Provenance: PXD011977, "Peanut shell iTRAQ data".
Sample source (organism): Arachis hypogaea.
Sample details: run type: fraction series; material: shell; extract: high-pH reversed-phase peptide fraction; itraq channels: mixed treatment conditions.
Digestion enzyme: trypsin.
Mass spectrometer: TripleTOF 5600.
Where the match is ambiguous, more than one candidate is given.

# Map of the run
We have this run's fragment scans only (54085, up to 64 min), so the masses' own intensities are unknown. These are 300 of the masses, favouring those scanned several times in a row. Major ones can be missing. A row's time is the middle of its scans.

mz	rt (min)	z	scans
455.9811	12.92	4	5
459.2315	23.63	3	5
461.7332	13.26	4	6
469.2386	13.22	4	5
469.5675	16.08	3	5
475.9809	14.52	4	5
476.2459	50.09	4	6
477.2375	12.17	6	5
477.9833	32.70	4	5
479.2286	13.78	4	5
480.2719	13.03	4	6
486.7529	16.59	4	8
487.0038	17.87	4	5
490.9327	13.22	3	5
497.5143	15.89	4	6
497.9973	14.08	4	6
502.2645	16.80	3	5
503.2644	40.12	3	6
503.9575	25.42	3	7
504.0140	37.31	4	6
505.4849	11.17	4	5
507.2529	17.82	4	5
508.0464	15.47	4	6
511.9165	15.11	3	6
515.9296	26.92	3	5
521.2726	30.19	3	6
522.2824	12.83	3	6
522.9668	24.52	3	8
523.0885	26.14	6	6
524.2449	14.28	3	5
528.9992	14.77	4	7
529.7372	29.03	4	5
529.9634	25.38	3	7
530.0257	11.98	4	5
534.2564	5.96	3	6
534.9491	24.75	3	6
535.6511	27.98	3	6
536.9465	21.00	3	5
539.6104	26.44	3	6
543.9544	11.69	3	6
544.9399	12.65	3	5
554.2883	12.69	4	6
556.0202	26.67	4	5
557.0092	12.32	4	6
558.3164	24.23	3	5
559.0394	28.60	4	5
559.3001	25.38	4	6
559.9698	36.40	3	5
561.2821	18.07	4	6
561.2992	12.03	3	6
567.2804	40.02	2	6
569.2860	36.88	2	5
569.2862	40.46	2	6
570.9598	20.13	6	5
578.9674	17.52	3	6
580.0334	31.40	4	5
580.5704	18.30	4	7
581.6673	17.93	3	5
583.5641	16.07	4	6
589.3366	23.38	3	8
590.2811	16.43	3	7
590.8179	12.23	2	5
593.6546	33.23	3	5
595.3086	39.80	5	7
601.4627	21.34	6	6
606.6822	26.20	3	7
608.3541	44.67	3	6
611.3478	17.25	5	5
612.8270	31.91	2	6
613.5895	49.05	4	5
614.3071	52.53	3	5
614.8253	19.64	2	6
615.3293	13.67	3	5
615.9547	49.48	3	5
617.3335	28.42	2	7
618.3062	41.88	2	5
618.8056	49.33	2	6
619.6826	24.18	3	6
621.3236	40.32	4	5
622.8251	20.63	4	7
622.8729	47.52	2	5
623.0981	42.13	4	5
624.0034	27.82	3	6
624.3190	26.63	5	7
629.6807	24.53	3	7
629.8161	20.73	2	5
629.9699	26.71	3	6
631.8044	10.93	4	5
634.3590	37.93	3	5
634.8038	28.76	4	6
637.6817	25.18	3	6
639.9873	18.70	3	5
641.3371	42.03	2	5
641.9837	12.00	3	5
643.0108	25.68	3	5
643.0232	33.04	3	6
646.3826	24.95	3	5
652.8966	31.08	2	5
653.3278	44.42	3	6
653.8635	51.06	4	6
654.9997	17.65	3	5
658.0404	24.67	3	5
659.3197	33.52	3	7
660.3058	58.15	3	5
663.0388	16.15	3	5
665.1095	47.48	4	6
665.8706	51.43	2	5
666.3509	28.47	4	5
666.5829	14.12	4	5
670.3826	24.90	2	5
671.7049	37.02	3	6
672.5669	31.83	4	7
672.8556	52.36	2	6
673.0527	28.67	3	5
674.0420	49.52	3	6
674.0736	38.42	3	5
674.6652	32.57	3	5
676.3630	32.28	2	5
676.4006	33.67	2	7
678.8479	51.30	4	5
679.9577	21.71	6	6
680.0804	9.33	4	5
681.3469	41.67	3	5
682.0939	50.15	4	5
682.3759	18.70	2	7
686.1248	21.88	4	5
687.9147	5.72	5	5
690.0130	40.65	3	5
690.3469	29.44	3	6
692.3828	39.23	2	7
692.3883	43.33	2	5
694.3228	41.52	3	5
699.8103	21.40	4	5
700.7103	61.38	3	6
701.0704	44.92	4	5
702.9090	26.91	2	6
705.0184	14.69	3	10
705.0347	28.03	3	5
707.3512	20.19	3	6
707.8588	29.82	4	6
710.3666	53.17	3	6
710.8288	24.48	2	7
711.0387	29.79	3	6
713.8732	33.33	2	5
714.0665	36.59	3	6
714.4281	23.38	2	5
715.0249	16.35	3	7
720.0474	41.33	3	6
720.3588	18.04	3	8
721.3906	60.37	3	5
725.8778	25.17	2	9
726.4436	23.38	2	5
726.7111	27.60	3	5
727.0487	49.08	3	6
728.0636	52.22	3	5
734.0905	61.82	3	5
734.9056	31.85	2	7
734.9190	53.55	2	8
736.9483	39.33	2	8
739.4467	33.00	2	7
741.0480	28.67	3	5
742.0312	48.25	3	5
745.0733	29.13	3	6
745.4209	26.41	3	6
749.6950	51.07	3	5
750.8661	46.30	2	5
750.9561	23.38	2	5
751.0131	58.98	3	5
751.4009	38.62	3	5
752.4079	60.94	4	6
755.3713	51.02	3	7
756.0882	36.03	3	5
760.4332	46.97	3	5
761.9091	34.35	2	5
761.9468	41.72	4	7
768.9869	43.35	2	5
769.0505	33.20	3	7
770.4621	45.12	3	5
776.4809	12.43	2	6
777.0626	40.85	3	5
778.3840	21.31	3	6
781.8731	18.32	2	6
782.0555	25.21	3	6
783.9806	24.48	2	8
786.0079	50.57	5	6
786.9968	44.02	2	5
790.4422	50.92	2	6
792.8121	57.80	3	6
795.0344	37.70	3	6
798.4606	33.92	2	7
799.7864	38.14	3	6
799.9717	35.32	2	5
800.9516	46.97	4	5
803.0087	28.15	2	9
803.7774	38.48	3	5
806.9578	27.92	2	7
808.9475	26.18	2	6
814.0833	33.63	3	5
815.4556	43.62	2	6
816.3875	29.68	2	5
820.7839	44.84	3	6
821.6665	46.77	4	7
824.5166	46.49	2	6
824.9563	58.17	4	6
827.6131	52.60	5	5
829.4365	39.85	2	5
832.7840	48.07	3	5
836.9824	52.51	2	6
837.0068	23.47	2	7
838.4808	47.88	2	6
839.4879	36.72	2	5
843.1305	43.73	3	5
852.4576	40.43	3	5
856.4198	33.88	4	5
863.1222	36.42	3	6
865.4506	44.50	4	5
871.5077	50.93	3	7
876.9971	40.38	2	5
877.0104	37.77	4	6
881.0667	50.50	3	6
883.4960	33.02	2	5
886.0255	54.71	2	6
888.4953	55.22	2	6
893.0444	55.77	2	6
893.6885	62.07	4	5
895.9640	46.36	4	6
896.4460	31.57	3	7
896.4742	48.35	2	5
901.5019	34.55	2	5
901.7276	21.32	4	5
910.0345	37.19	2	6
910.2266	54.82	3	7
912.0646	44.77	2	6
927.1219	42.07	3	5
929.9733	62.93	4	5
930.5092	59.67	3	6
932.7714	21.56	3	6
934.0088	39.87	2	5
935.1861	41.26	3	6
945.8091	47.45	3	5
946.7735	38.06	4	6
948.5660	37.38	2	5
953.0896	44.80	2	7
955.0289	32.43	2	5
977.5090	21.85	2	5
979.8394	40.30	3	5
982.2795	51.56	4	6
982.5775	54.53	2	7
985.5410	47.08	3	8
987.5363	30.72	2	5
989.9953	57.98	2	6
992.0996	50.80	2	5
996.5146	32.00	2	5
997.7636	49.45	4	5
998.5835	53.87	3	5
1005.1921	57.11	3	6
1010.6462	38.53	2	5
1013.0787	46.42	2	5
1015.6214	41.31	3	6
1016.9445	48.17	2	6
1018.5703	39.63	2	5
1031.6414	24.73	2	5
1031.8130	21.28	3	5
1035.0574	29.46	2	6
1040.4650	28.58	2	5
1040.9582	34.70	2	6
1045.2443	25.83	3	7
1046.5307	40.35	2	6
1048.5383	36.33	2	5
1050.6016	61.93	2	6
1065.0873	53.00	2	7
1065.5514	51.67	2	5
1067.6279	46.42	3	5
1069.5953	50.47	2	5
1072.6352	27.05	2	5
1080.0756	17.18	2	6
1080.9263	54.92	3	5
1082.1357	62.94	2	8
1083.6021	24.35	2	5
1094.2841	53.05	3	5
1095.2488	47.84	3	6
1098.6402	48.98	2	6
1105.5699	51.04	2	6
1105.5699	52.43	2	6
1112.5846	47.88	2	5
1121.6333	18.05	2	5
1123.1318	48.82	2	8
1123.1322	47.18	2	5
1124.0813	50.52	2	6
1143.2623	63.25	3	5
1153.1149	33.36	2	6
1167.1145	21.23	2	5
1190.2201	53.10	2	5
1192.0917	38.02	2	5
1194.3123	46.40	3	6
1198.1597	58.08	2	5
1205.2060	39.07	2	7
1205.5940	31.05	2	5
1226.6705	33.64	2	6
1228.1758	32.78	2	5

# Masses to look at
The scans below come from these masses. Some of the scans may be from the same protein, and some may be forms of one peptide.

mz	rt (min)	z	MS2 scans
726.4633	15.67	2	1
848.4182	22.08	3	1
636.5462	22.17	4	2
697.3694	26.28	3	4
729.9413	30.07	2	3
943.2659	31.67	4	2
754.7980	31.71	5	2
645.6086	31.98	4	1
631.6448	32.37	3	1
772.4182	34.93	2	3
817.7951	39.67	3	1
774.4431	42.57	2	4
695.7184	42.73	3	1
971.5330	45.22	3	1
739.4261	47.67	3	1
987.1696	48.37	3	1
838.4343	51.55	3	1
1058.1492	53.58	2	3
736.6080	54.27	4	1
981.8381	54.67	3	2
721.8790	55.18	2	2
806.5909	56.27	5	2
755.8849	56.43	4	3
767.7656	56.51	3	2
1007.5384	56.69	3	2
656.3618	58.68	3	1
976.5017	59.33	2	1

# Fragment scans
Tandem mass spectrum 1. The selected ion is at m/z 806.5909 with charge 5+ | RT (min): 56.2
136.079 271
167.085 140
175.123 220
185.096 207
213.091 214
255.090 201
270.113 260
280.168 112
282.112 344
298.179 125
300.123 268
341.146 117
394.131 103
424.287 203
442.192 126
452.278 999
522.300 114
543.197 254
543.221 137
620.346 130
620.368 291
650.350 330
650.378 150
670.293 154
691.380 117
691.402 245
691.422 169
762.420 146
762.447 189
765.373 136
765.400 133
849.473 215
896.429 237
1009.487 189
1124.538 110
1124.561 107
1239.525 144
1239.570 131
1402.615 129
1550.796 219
Likeliest peptide: (+304.21)-FPAAASPGDASDVPDSAALDPSIVAYDDLMDQYLAR
Match confidence: 0.90
Source protein: Adenylyl cyclase-associated protein (Ahy_A07g035569, A0A445CE54)
Fragment matches: b1 452.278; y5 650.350; b3 620.368; b4 691.402; y7 896.429; b6 849.473; a1 424.287; b5 762.447; y6 765.400; y10 1239.570; y11 1402.615; internal PDSAA 442.192; internal PGDA 341.146; y4 522.300; y9 1124.538

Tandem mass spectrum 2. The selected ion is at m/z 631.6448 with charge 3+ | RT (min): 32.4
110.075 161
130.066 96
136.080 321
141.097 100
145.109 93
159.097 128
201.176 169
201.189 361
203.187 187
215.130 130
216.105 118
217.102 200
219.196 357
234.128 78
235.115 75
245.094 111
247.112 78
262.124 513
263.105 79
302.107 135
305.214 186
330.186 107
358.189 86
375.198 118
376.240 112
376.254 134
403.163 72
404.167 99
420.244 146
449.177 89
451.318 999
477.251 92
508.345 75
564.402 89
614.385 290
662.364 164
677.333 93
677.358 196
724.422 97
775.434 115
Likeliest peptide: unknown

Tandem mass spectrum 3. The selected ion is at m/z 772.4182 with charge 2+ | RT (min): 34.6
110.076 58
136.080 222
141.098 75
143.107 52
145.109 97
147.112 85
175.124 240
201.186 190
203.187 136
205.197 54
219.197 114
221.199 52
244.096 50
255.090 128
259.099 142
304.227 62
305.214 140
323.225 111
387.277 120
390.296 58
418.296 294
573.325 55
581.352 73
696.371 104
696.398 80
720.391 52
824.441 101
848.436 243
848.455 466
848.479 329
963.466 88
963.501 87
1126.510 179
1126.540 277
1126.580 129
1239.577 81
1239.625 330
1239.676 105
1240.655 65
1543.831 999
Likeliest peptide: (+304.21)-LYDGAFGEVLR
Match confidence: 0.99
Source protein: Sucrose synthase (Ahy_B03g065216, A0A445A116)
Fragment matches: parent 1543.831; y8 848.455; b1 418.296; y10 1126.540; y3 387.277; b5 824.441; y9 963.501; b3 696.398; b2 581.352; a1 390.296; y5 573.325; y6 720.391

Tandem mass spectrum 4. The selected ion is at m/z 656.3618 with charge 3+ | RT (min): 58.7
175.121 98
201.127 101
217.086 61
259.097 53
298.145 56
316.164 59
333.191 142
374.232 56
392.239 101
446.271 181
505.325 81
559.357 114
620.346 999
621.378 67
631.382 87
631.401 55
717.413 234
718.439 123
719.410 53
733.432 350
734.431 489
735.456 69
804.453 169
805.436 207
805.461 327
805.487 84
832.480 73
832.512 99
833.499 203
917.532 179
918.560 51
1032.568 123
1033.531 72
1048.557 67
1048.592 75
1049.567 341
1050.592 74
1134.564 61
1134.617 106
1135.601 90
Likeliest peptide: not identified
Seems to contain ions of: (+304.21)-SLDLVTDLSSALLGTR (3+), giving y4 446.271; b2 505.325; y5 559.357; y8 804.453; b5 832.512; y10 1032.568

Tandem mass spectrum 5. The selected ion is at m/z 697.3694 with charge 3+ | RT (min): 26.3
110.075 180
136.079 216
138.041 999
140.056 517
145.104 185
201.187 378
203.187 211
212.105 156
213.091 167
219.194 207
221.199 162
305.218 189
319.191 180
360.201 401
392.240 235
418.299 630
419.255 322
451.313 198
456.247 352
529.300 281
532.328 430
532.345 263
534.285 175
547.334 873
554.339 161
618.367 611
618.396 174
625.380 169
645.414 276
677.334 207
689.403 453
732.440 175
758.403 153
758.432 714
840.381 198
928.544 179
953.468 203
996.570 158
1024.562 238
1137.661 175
Likeliest peptide: (+304.21)-SHLGPDIILYTTDGGAR
Match confidence: 0.99
Source protein: Beta-galactosidase (Ahy_B08g094380, A0A444Y8S4)
Fragment matches: y4 360.201; b6²⁺ 456.247; b2 529.300; b7 1024.562; b1 392.240; y7 677.334; y9 953.468; y8 840.381; b8 1137.661; a7 996.570

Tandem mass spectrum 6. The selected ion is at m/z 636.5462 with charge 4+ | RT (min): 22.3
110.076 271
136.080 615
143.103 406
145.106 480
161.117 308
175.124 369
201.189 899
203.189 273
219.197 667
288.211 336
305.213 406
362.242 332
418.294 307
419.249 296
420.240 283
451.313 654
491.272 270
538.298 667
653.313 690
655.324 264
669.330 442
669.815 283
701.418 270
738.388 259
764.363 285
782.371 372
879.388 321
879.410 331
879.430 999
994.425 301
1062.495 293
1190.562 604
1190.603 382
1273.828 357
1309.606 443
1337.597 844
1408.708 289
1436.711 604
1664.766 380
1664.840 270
Likeliest peptide: (+304.21)-NAGDDREQFVIDPEDTVYR
Match confidence: 0.99
Source protein: K Homology domain-containing protein (Ahy_B10g105540, A0A444X8C6)
Fragment matches: y7 879.430; y5 653.313; y4 538.298; b8 1190.562; b10 1436.711; b9²⁺ 669.330; tag ion 305.213; y6 782.371; b1 419.249; b7 1062.495; a10 1408.708; y6-H2O 764.363; b12 1664.840

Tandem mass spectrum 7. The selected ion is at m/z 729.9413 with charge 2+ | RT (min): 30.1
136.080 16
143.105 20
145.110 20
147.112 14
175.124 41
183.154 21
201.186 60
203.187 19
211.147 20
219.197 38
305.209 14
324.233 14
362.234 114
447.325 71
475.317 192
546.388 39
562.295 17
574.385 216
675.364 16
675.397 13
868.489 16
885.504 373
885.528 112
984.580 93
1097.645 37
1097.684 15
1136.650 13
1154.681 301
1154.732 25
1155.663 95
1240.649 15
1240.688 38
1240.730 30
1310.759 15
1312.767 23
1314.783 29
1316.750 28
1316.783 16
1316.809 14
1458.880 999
Likeliest peptide: (+304.21)-GLVPILSAASAR
Match confidence: 0.90
Source protein: Pyruvate kinase (Ahy_A04g020321, A0A445DHF2)
Fragment matches: y9 885.504; b3 574.385; b2 475.317; b1 362.234; y10 984.580; a2 447.325; a3 546.388; y6 562.295; y9-NH3 868.489; tag ion 305.209

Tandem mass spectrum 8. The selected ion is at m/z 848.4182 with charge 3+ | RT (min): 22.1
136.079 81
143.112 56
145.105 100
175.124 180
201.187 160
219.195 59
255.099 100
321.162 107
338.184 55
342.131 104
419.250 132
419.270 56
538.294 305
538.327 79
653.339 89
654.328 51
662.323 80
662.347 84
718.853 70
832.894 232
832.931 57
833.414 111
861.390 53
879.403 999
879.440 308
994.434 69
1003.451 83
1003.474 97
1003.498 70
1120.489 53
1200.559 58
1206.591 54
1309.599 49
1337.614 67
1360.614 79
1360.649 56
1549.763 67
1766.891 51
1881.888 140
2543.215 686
Likeliest peptide: (+304.21)-NAGDDREQFVIDPEDTVYR
Match confidence: 0.90
Source protein: K Homology domain-containing protein (Ahy_B10g105540, A0A444X8C6)
Fragment matches: y7 879.403; parent 2543.215; y4 538.294; b12²⁺ 832.894; y15 1881.888; b1 419.250; b15²⁺ 1003.474; b4 662.347; Y immonium 136.079; b10²⁺ 718.853; y8 994.434; b9 1337.614; b11 1549.763; y2 338.184; y10 1206.591; y7-H2O 861.390; y14 1766.891

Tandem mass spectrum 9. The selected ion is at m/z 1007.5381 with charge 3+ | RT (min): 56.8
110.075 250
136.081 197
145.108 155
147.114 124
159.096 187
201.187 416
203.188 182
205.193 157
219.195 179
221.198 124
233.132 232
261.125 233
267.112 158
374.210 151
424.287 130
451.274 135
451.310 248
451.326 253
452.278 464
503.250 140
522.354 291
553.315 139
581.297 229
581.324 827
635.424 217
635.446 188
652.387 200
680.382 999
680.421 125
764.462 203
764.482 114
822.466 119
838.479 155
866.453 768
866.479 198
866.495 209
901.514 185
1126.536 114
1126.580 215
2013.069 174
Likeliest peptide: (+304.21)-FEVWPYLETYTEDAAHELAK(+304.21)
Match confidence: 0.99
Source protein: Sucrose synthase (Ahy_B03g065216, A0A445A116)
Fragment matches: b3 680.382; b2 581.324; b1 452.278; y2 522.354; y1 451.310; internal PY 261.125; b6 1126.580; a3 652.387; b4 866.479; y3 635.446; a4 838.479; internal PYLE 503.250; y5²⁺ 451.274; a1 424.287; y4 764.482

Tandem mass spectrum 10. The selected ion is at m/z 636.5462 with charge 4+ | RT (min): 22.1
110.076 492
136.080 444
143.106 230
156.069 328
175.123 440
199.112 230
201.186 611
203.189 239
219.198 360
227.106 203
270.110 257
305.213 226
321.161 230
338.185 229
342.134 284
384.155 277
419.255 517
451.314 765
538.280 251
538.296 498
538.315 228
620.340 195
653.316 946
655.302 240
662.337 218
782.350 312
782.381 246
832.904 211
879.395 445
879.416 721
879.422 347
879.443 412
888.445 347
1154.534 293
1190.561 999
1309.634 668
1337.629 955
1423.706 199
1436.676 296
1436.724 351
The same precursor as scan 6 and at about the same time. The peaks in common include scan 6's b1, b8, b10, y4, y5, y6 and y7.
Likeliest peptide: (+304.21)-NAGDDREQFVIDPEDTVYR
Match confidence: 0.99
Source protein: K Homology domain-containing protein (Ahy_B10g105540, A0A444X8C6)
Fragment matches: b8 1190.561; b9 1337.629; y5 653.316; a9 1309.634; b1 419.255; y4 538.296; b10 1436.724; y7 879.422; y6 782.381; y2-NH3 321.161; y2 338.185; tag ion 305.213; b4 662.337; b12²⁺ 832.904

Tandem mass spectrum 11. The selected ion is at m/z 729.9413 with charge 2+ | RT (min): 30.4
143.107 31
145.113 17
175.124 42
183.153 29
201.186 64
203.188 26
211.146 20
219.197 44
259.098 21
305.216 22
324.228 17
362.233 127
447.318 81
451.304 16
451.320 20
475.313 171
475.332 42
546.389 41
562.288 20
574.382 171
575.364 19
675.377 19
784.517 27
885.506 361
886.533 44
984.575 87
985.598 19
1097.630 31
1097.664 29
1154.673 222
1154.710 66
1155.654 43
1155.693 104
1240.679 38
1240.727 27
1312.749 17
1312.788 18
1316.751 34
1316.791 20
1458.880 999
Same precursor as scan 7 and at about the same time. Recurring here: that scan's b1, b2, b3, y6, y9 and y10.
Likeliest peptide: (+304.21)-GLVPILSAASAR
Match confidence: 0.90
Source protein: Pyruvate kinase (Ahy_A04g020321, A0A445DHF2)
Fragment matches: parent 1458.880; y9 885.506; b3 574.382; b2 475.313; b1 362.233; y10 984.575; a2 447.318; a3 546.389; y11 1097.664; b5 784.517; y6 562.288; y7 675.377; internal PIL 324.228

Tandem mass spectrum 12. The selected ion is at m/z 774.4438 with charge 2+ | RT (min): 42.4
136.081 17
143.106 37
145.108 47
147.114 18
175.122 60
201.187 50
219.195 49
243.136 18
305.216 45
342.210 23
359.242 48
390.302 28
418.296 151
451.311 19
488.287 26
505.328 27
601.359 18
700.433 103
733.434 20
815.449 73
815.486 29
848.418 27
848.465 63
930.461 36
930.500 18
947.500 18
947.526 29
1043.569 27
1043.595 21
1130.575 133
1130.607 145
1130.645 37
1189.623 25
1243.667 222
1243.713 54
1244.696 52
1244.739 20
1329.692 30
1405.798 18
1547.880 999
Likeliest peptide: (+304.21)-ISLDDVIEIAR
Match confidence: 0.99
Source protein: 60S ribosomal protein L12 (Ahy_A08g039308, A0A445BVX4)
Fragment matches: b1 418.296; y10 1130.607; y6 700.433; y7 815.449; b5 848.465; y1 175.122; y3 359.242; b6 947.526; a1 390.302; b2 505.328; y9 1043.569; y4 488.287; y3-NH3 342.210; b4 733.434; y8 930.500; y5 601.359

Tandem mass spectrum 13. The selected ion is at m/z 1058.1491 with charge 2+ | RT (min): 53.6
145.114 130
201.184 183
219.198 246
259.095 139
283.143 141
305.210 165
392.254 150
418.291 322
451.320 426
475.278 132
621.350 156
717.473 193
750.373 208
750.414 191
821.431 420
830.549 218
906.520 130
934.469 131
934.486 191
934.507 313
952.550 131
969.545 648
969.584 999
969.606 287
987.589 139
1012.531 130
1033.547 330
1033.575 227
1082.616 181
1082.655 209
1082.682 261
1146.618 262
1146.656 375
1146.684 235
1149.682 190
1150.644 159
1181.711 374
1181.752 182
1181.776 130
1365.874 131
Likeliest peptide: (+304.21)-STQEAIVLPPFVALAVR
Match confidence: 0.90
Source protein: Sucrose synthase (Ahy_B03g065216, A0A445A116)
Fragment matches: y9 969.584; b5 821.431; b8 1146.656; b6 934.507; y10 1082.682; b7 1033.575; y11 1181.752; tag ion 305.210; b3 621.350; b2-H2O 475.278; y13 1365.874; y9-NH3 952.550; a6 906.520

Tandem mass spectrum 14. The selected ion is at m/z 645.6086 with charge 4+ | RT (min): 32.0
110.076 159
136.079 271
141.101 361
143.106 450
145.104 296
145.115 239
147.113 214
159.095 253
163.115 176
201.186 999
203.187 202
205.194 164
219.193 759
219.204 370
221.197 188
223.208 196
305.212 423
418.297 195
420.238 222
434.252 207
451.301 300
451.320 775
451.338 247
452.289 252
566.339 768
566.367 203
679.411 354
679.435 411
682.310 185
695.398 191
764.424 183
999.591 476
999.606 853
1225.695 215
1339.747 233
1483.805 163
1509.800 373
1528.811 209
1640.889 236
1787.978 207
Likeliest peptide: (+304.21)-FK(+304.21)DPENSTLFILDK(+304.21)
Match confidence: 0.99
Source protein: Rhodanese domain-containing protein (Ahy_A06g027654, A0A445CPC8)
Fragment matches: b3 999.606; y1 451.320; y2 566.339; tag ion 305.212; y3 679.435; b8-H2O 1509.800; b1 452.289; b9 1640.889; b6 1339.747; b5 1225.695; b10 1787.978; b8²⁺ 764.424; y10 1483.805

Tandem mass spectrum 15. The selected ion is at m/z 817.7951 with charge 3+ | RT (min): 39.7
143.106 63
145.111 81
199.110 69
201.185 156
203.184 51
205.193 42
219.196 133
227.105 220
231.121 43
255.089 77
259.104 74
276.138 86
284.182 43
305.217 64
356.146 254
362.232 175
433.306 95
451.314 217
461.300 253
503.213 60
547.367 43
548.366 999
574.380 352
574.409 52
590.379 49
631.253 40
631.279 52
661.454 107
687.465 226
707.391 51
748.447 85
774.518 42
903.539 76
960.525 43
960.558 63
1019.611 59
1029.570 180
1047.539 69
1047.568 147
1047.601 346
Likeliest peptide: (+304.21)-GVLLESGSPEEFQLLPK(+304.21)
Match confidence: 0.99
Source protein: monodehydroascorbate reductase (NADH) (Ahy_B03g064228, A0A444ZZ66)
Fragment matches: y2 548.366; b3 574.380; b8 1047.601; b2 461.300; b4 687.465; y1 451.314; b8-H2O 1029.570; b1 362.232; y3 661.454; a2 433.306; b6 903.539; b7 960.558; internal PEEF 503.213

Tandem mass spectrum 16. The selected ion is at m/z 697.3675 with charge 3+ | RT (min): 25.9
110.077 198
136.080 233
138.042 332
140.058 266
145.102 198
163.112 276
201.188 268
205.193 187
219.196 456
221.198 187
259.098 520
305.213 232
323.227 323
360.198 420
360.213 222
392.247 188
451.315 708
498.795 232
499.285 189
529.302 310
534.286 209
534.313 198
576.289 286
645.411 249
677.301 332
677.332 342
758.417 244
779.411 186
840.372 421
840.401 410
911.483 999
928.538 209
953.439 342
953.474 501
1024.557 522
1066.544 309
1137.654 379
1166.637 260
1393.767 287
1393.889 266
Same precursor as scan 5 and at about the same time. The peaks in common include that scan's b1, b2, b7, b8, y4, y7, y8 and y9.
Likeliest peptide: (+304.21)-SHLGPDIILYTTDGGAR
Match confidence: 0.99
Source protein: Beta-galactosidase (Ahy_B08g094380, A0A444Y8S4)
Fragment matches: b6 911.483; b7 1024.557; y9 953.474; y8 840.372; y4 360.198; b8 1137.654; y7 677.332; b2 529.302; y10 1066.544; tag ion 305.213; b1 392.247

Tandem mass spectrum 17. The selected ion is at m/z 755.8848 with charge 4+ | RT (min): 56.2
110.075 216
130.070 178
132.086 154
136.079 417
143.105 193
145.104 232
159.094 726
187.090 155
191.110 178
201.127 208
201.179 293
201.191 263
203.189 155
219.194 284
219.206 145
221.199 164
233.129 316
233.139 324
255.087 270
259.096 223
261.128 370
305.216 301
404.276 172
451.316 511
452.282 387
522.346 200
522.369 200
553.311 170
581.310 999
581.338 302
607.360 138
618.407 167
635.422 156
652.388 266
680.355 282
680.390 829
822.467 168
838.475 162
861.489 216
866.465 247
The same neutral mass as scan 9, at another charge. Recurring here: scan 9's b1, b3, b4, y1 and y2.
Likeliest peptide: (+304.21)-FEVWPYLETYTEDAAHELAK(+304.21)
Match confidence: 0.90
Source protein: Sucrose synthase (Ahy_B03g065216, A0A445A116)
Fragment matches: b3 680.390; W immonium 159.094; y1 451.316; b1 452.282; a3 652.388; b4 866.465; y2 522.346; y3-NH3 618.407; a4 838.475

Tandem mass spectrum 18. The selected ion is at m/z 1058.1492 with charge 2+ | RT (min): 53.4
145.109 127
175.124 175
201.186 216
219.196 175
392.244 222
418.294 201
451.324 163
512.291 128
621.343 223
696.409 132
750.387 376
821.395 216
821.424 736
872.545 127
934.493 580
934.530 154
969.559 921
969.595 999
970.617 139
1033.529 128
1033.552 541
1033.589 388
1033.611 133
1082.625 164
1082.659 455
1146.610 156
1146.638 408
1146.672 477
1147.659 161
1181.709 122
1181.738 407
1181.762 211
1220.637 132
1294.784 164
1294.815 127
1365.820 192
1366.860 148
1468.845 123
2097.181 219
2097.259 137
Same precursor as scan 13 and at about the same time. The peaks in common include that scan's b3, b5, b7, b8, y9, y10 and y11.
Likeliest peptide: (+304.21)-STQEAIVLPPFVALAVR
Match confidence: 0.99
Source protein: Sucrose synthase (Ahy_B03g065216, A0A445A116)
Fragment matches: y9 969.595; b5 821.424; b8 1146.672; y10 1082.659; y11 1181.738; b7 1033.589; b4 750.387; b3 621.343; b1 392.244; b6 934.530; y8 872.545; y12 1294.815

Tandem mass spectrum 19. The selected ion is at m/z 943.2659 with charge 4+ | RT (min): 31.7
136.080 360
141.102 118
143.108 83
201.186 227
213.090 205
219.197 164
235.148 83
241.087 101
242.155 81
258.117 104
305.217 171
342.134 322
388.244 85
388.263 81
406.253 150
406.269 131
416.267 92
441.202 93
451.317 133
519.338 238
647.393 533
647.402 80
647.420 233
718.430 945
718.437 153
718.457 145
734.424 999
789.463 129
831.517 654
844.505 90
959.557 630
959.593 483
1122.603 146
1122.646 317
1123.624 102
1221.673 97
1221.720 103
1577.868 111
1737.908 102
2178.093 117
Likeliest peptide: (+304.21)-TLQALQYVQENPDEVC(+57.02)PAGWK(+304.21)PGEK(+304.21)
Match confidence: 0.90
Source protein: thioredoxin-dependent peroxiredoxin (Ahy_A02g005667, A0A445E7Y2)
Fragment matches: y4 734.424; b5 831.517; b6 959.593; b7 1122.646; b2 519.338; b4 718.437; b1 406.253; y1 451.317; y9²⁺ 789.463; b8 1221.720; b3 647.402

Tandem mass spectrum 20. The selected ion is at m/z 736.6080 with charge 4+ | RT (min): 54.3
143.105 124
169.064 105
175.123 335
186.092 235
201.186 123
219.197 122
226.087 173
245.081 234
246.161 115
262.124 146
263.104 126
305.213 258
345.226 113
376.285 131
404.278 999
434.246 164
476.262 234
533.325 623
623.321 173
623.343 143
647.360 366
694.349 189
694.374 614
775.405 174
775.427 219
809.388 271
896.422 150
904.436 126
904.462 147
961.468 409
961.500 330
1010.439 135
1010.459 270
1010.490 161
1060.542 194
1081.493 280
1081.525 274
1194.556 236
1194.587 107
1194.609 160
Likeliest peptide: (+304.21)-VENQEGVANFDEILANSDAFMVAR
Match confidence: 0.99
Source protein: Pyruvate kinase (Ahy_A04g020321, A0A445DHF2)
Fragment matches: b1 404.278; b2 533.325; y6 694.374; b3 647.360; b6 961.500; y10 1081.525; y7 809.388; y9 1010.459; tag ion 305.213; y4 476.262; b4 775.427; b7 1060.542; y8 896.422; b5 904.462; y5 623.343; a1 376.285; y2 246.161; y3 345.226; y11 1194.587

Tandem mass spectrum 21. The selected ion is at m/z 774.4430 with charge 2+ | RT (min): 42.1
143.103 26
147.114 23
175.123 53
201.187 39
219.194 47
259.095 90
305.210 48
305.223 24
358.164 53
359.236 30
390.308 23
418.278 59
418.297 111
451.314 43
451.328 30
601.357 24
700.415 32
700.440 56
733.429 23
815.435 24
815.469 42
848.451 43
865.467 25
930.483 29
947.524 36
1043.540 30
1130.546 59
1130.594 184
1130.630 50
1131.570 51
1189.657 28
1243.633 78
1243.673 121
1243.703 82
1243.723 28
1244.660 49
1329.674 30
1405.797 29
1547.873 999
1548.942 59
Same precursor as scan 12 and at about the same time. Recurring here: scan 12's b4, b5, b6, y3, y5, y6, y8 and y10.
Likeliest peptide: (+304.21)-ISLDDVIEIAR
Match confidence: 0.99
Source protein: 60S ribosomal protein L12 (Ahy_A08g039308, A0A445BVX4)
Fragment matches: parent 1547.873; y10 1130.594; b1 418.297; y6 700.440; tag ion 305.210; b5 848.451; y7 815.469; b6 947.524; y3 359.236; y8 930.483; b8 1189.657; y5 601.357; a1 390.308; b4 733.429

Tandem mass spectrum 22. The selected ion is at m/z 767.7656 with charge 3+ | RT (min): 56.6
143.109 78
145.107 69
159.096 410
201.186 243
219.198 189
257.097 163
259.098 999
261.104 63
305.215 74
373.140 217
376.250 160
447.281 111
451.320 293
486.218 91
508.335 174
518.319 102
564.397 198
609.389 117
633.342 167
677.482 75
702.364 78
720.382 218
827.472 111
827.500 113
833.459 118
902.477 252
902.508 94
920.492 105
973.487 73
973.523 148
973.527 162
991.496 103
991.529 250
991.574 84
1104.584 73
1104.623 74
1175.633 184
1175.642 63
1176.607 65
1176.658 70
Likeliest peptide: (+304.21)-AAADSLSALAWIAFTGK(+304.21)
Match confidence: 0.99
Source protein: Adenylyl cyclase-associated protein (Ahy_A07g035569, A0A445CE54)
Fragment matches: y1 451.320; b7-H2O 902.477; b8 991.529; b5 720.382; y2 508.335; b4 633.342; b8-H2O 973.527; b1 376.250; b6 833.459; y3 609.389; y5 827.500; b2 447.281; b7 920.492; b3 518.319; b5-H2O 702.364; b9 1104.623; b10 1175.642

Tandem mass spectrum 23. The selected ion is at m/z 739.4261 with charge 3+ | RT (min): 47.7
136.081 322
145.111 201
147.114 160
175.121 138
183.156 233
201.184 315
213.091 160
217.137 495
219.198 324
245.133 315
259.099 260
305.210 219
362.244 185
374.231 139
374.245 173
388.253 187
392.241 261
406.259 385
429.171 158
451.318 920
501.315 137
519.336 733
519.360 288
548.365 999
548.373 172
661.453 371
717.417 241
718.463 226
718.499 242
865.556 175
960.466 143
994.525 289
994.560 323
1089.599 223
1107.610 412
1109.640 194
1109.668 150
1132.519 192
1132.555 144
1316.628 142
Likeliest peptide: (+304.21)-TIPGTYGLPFFGPIK(+304.21)
Match confidence: 0.99
Source protein: Allene oxide synthase (Ahy_B10g106448, A0A444XAV7)
Fragment matches: y1 451.318; b2 519.336; b1 406.259; y3 661.453; b7 994.560; y4 718.463; tag ion 305.210; y5 865.556; y7 1109.668

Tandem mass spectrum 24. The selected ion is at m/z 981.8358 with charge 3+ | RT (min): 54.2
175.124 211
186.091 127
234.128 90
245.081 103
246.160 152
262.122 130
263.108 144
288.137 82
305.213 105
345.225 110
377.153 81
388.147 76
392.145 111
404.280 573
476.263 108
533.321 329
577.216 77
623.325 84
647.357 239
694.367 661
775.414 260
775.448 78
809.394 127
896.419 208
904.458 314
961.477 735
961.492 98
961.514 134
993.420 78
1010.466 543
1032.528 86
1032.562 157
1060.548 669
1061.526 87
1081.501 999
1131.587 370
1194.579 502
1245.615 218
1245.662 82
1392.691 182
Same neutral mass as scan 20, in a different charge state and at about the same time. Recurring here: scan 20's y2, y3, y4, y6, y7, y8, y9 and y11.
Likeliest peptide: (+304.21)-VENQEGVANFDEILANSDAFMVAR
Match confidence: 0.99
Source protein: Pyruvate kinase (Ahy_A04g020321, A0A445DHF2)
Fragment matches: y10 1081.501; b7 1060.548; y6 694.367; b1 404.280; y9 1010.466; y11 1194.579; b8 1131.587; b2 533.321; b5 904.458; b4 775.414; b3 647.357; b9 1245.615; y8 896.419; b10 1392.691; a7 1032.562; y2 246.160; y7 809.394; internal FDE 392.145; y3 345.225; y4 476.263; tag ion 305.213; b6 961.492; y5 623.325; y9-NH3 993.420

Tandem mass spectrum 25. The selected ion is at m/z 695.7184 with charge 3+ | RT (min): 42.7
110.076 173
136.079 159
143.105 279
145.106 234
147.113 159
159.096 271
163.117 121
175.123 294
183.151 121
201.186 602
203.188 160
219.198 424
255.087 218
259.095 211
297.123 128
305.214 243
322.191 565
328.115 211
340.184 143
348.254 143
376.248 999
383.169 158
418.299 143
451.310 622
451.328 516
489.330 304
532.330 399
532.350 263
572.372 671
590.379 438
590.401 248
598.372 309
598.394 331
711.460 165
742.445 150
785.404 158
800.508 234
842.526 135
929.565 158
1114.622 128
Likeliest peptide: (+304.21)-ALTPLEQGEMLFK(+304.21)
Match confidence: 0.99
Source protein: Divinyl chlorophyllide a 8-vinyl-reductase, chloroplastic (Ahy_A10g047590, A0A445B319)
Fragment matches: b1 376.248; b3-H2O 572.372; y1 451.310; b3 590.379; y2 598.394; b2 489.330; b5 800.508; y3 711.460; b6 929.565; internal PLE 340.184; a1 348.254; y4 842.526; b8 1114.622

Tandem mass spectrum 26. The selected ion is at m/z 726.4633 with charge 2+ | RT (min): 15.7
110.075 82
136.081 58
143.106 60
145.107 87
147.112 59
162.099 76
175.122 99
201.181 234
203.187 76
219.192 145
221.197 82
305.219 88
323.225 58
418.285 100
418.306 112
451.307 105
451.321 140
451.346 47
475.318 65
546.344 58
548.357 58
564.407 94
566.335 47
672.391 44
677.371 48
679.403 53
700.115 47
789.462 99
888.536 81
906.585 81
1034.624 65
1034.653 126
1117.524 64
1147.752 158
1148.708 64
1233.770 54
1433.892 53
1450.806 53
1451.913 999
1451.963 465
Likeliest peptide: (+304.21)-IGAGSVVIK(+304.21)
Match confidence: 0.80
Other possibilities: (+304.21)-IGAGSVVLK(+304.21), probability 0.05; something unlisted, probability 0.15
Mass alone cannot separate the I and L versions.
Source protein: serine O-acetyltransferase (Ahy_B07g088804, A0A444YFK6)
Fragment matches, taking the likeliest candidate: y1 451.321; y8 1034.653; b6 789.462; y2 564.407; y6 906.585; b7 888.536; b2 475.318; b5-H2O 672.391

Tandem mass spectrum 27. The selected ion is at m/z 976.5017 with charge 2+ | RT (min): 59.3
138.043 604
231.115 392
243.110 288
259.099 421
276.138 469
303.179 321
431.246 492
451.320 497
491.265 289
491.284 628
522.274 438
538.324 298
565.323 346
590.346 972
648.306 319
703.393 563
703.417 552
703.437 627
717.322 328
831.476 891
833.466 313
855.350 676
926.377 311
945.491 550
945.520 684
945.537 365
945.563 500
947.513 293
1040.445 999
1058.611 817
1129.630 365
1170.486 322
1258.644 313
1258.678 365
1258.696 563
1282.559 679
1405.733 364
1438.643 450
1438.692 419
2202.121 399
Likeliest peptide: no peptide assigned

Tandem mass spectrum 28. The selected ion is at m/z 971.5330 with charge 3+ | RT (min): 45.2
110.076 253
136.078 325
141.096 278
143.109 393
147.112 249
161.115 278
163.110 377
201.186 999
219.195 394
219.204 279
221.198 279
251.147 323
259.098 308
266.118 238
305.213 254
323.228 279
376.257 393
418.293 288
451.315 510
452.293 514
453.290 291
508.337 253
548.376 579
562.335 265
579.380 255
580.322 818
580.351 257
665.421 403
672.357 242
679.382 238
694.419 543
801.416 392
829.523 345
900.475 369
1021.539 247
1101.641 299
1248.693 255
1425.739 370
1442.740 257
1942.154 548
Likeliest peptide: (+304.21)-AVEEGGSSYNTLTELIDHLQK(+304.21)
Match confidence: 0.60
Other possibilities: something unlisted, probability 0.40
Source protein: Glycosyltransferase (Ahy_B09g096031, A0A444XIE1), if the peptide is right
Fragment matches: y1 451.315; b1 376.257; y4 829.523; Y immonium 136.078; y2 579.380; tag ion 305.213

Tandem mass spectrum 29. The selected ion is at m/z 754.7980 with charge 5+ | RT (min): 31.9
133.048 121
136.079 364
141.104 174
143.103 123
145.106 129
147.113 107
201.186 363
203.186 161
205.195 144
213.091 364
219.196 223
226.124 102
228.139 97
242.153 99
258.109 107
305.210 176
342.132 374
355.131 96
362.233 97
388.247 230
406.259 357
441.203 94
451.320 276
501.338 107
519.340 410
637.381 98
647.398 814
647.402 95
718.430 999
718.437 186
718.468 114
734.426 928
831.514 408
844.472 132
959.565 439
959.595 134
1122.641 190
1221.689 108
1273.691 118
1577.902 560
The same neutral mass as scan 19, in a different charge state and at about the same time. Recurring here: scan 19's b2, b3, b4, b5, b6, b7, y1 and y4.
Likeliest peptide: (+304.21)-TLQALQYVQENPDEVC(+57.02)PAGWK(+304.21)PGEK(+304.21)
Match confidence: 0.90
Source protein: thioredoxin-dependent peroxiredoxin (Ahy_A02g005667, A0A445E7Y2)
Fragment matches: y4 734.426; y9 1577.902; b2 519.340; b5 831.514; b1 406.259; y1 451.320; b7 1122.641; b4 718.437; tag ion 305.210; b6 959.595; b2-H2O 501.338; y3 637.381; b3 647.402

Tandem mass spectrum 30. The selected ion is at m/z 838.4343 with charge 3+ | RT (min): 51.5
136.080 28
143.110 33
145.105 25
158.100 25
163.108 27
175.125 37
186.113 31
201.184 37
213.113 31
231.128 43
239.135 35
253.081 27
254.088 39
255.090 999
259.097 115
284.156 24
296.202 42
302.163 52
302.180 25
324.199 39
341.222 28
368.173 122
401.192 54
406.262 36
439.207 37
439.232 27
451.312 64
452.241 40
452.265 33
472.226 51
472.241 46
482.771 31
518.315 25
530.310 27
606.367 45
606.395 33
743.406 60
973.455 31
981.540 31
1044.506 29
Likeliest peptide: (+304.21)-TSIFQTALDTSADDAAAAAAAAR
Match confidence: 0.90
Source protein: a variant or close relative of ABC transporter G family member (Ahy_B08g094432, A0A444Y907)
Fragment matches: y9 743.406; b3 606.367; b1 406.262; y11 973.455; y12 1044.506; y6 530.310

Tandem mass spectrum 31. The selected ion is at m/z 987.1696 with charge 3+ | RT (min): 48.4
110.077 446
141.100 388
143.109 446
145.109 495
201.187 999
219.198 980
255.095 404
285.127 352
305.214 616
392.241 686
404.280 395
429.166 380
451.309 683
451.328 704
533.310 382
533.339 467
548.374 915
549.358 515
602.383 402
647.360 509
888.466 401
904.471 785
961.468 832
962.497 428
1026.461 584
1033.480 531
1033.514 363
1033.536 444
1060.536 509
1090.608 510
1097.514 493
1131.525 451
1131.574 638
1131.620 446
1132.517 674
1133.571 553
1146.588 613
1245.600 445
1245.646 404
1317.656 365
Compared with scan 24, this peptide measures about 16.00 Da heavier. Recurring here: that scan's b1, b3, b5 and b8. Moved by the same mass: that scan's y9 to 1026.461, y10 to 1097.514.
Likeliest peptide: (+304.21)-VENQEGVANFDEILANSDAFM(+15.99)VAR
Match confidence: 0.90
Source protein: Pyruvate kinase (Ahy_A04g020321, A0A445DHF2)
Fragment matches: b5 904.471; b8 1131.574; tag ion 305.214; y11-CH4SO 1146.588; y9 1026.461; b3 647.360; y10 1097.514; b9 1245.646; b1 404.280

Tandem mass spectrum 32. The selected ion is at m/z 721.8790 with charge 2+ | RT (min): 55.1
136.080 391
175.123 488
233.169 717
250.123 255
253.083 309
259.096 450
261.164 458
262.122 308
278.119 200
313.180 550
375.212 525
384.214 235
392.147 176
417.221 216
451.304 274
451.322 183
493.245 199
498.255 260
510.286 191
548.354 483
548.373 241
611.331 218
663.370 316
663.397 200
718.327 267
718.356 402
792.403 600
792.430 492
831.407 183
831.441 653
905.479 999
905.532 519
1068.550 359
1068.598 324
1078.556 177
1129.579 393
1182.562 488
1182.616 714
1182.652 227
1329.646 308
Likeliest peptide: IFNYIEDFLIR
Match confidence: 0.80
Other possibilities: something unlisted, probability 0.20
Source protein: Allene oxide synthase (Ahy_B10g106448, A0A444XAV7), if the peptide is right
Fragment matches: a2 233.169; y9 1182.616; y6 792.430; y4 548.354; b2 261.164; y5 663.370; internal EDF 392.147

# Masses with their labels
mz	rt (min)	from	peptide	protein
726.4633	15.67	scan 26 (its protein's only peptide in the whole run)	(+304.21)-IGAGSVVIK(+304.21) (I or L uncertain)	serine O-acetyltransferase (A0A444YFK6) (rests on one peptide)
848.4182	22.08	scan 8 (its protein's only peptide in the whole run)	(+304.21)-NAGDDREQFVIDPEDTVYR	K Homology domain-containing protein (A0A444X8C6) (rests on one peptide)
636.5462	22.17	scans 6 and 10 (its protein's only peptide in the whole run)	(+304.21)-NAGDDREQFVIDPEDTVYR	K Homology domain-containing protein (A0A444X8C6) (rests on one peptide)
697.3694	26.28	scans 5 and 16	(+304.21)-SHLGPDIILYTTDGGAR	Beta-galactosidase (A0A444Y8S4)
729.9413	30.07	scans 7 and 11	(+304.21)-GLVPILSAASAR	Pyruvate kinase (A0A445DHF2)
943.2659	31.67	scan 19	(+304.21)-TLQALQYVQENPDEVC(+57.02)PAGWK(+304.21)PGEK(+304.21)	thioredoxin-dependent peroxiredoxin (A0A445E7Y2)
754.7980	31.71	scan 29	(+304.21)-TLQALQYVQENPDEVC(+57.02)PAGWK(+304.21)PGEK(+304.21)	thioredoxin-dependent peroxiredoxin (A0A445E7Y2)
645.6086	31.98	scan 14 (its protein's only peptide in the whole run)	(+304.21)-FK(+304.21)DPENSTLFILDK(+304.21)	Rhodanese domain-containing protein (A0A445CPC8) (rests on one peptide)
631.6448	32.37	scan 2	unknown	-
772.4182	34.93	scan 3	(+304.21)-LYDGAFGEVLR	Sucrose synthase (A0A445A116)
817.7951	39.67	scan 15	(+304.21)-GVLLESGSPEEFQLLPK(+304.21)	monodehydroascorbate reductase (NADH) (A0A444ZZ66)
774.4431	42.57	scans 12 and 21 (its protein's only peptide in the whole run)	(+304.21)-ISLDDVIEIAR	60S ribosomal protein L12 (A0A445BVX4) (rests on one peptide)
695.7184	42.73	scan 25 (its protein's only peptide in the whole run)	(+304.21)-ALTPLEQGEMLFK(+304.21)	Divinyl chlorophyllide a 8-vinyl-reductase, chloroplastic (A0A445B319) (rests on one peptide)
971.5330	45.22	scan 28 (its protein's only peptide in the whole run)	(+304.21)-AVEEGGSSYNTLTELIDHLQK(+304.21) (uncertain)	Glycosyltransferase (A0A444XIE1), if the peptide is right (rests on one peptide)
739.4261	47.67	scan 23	(+304.21)-TIPGTYGLPFFGPIK(+304.21)	Allene oxide synthase (A0A444XAV7)
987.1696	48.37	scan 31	(+304.21)-VENQEGVANFDEILANSDAFM(+15.99)VAR	Pyruvate kinase (A0A445DHF2)
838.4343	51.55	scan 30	(+304.21)-TSIFQTALDTSADDAAAAAAAAR	a variant or close relative of ABC transporter G family member (A0A444Y907)
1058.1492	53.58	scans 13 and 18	(+304.21)-STQEAIVLPPFVALAVR	Sucrose synthase (A0A445A116)
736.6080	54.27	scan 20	(+304.21)-VENQEGVANFDEILANSDAFMVAR	Pyruvate kinase (A0A445DHF2)
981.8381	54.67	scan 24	(+304.21)-VENQEGVANFDEILANSDAFMVAR	Pyruvate kinase (A0A445DHF2)
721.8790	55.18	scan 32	IFNYIEDFLIR (uncertain)	Allene oxide synthase (A0A444XAV7), if the peptide is right
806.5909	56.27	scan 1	(+304.21)-FPAAASPGDASDVPDSAALDPSIVAYDDLMDQYLAR	Adenylyl cyclase-associated protein (A0A445CE54)
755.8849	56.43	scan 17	(+304.21)-FEVWPYLETYTEDAAHELAK(+304.21)	Sucrose synthase (A0A445A116)
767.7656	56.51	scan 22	(+304.21)-AAADSLSALAWIAFTGK(+304.21)	Adenylyl cyclase-associated protein (A0A445CE54)
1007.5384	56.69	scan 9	(+304.21)-FEVWPYLETYTEDAAHELAK(+304.21)	Sucrose synthase (A0A445A116)
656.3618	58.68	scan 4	unknown	-
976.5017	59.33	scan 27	unknown	-

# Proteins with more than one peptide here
- Scans 1 and 22: 2 peptides of Adenylyl cyclase-associated protein (Ahy_A07g035569, A0A445CE54). These scans cover residues 23-58 and 133-149 of its 470 residues.
- Scans 3, 9, 13, 17 and 18: 3 peptides of Sucrose synthase (Ahy_B03g065216, A0A445A116). These scans cover residues 59-86 and 386-405 of its 810 residues.
- Scans 7, 11, 20, 24 and 31: 2 peptides of Pyruvate kinase (Ahy_A04g020321, A0A445DHF2). These scans cover residues 238-261 and 448-459 of its 507 residues.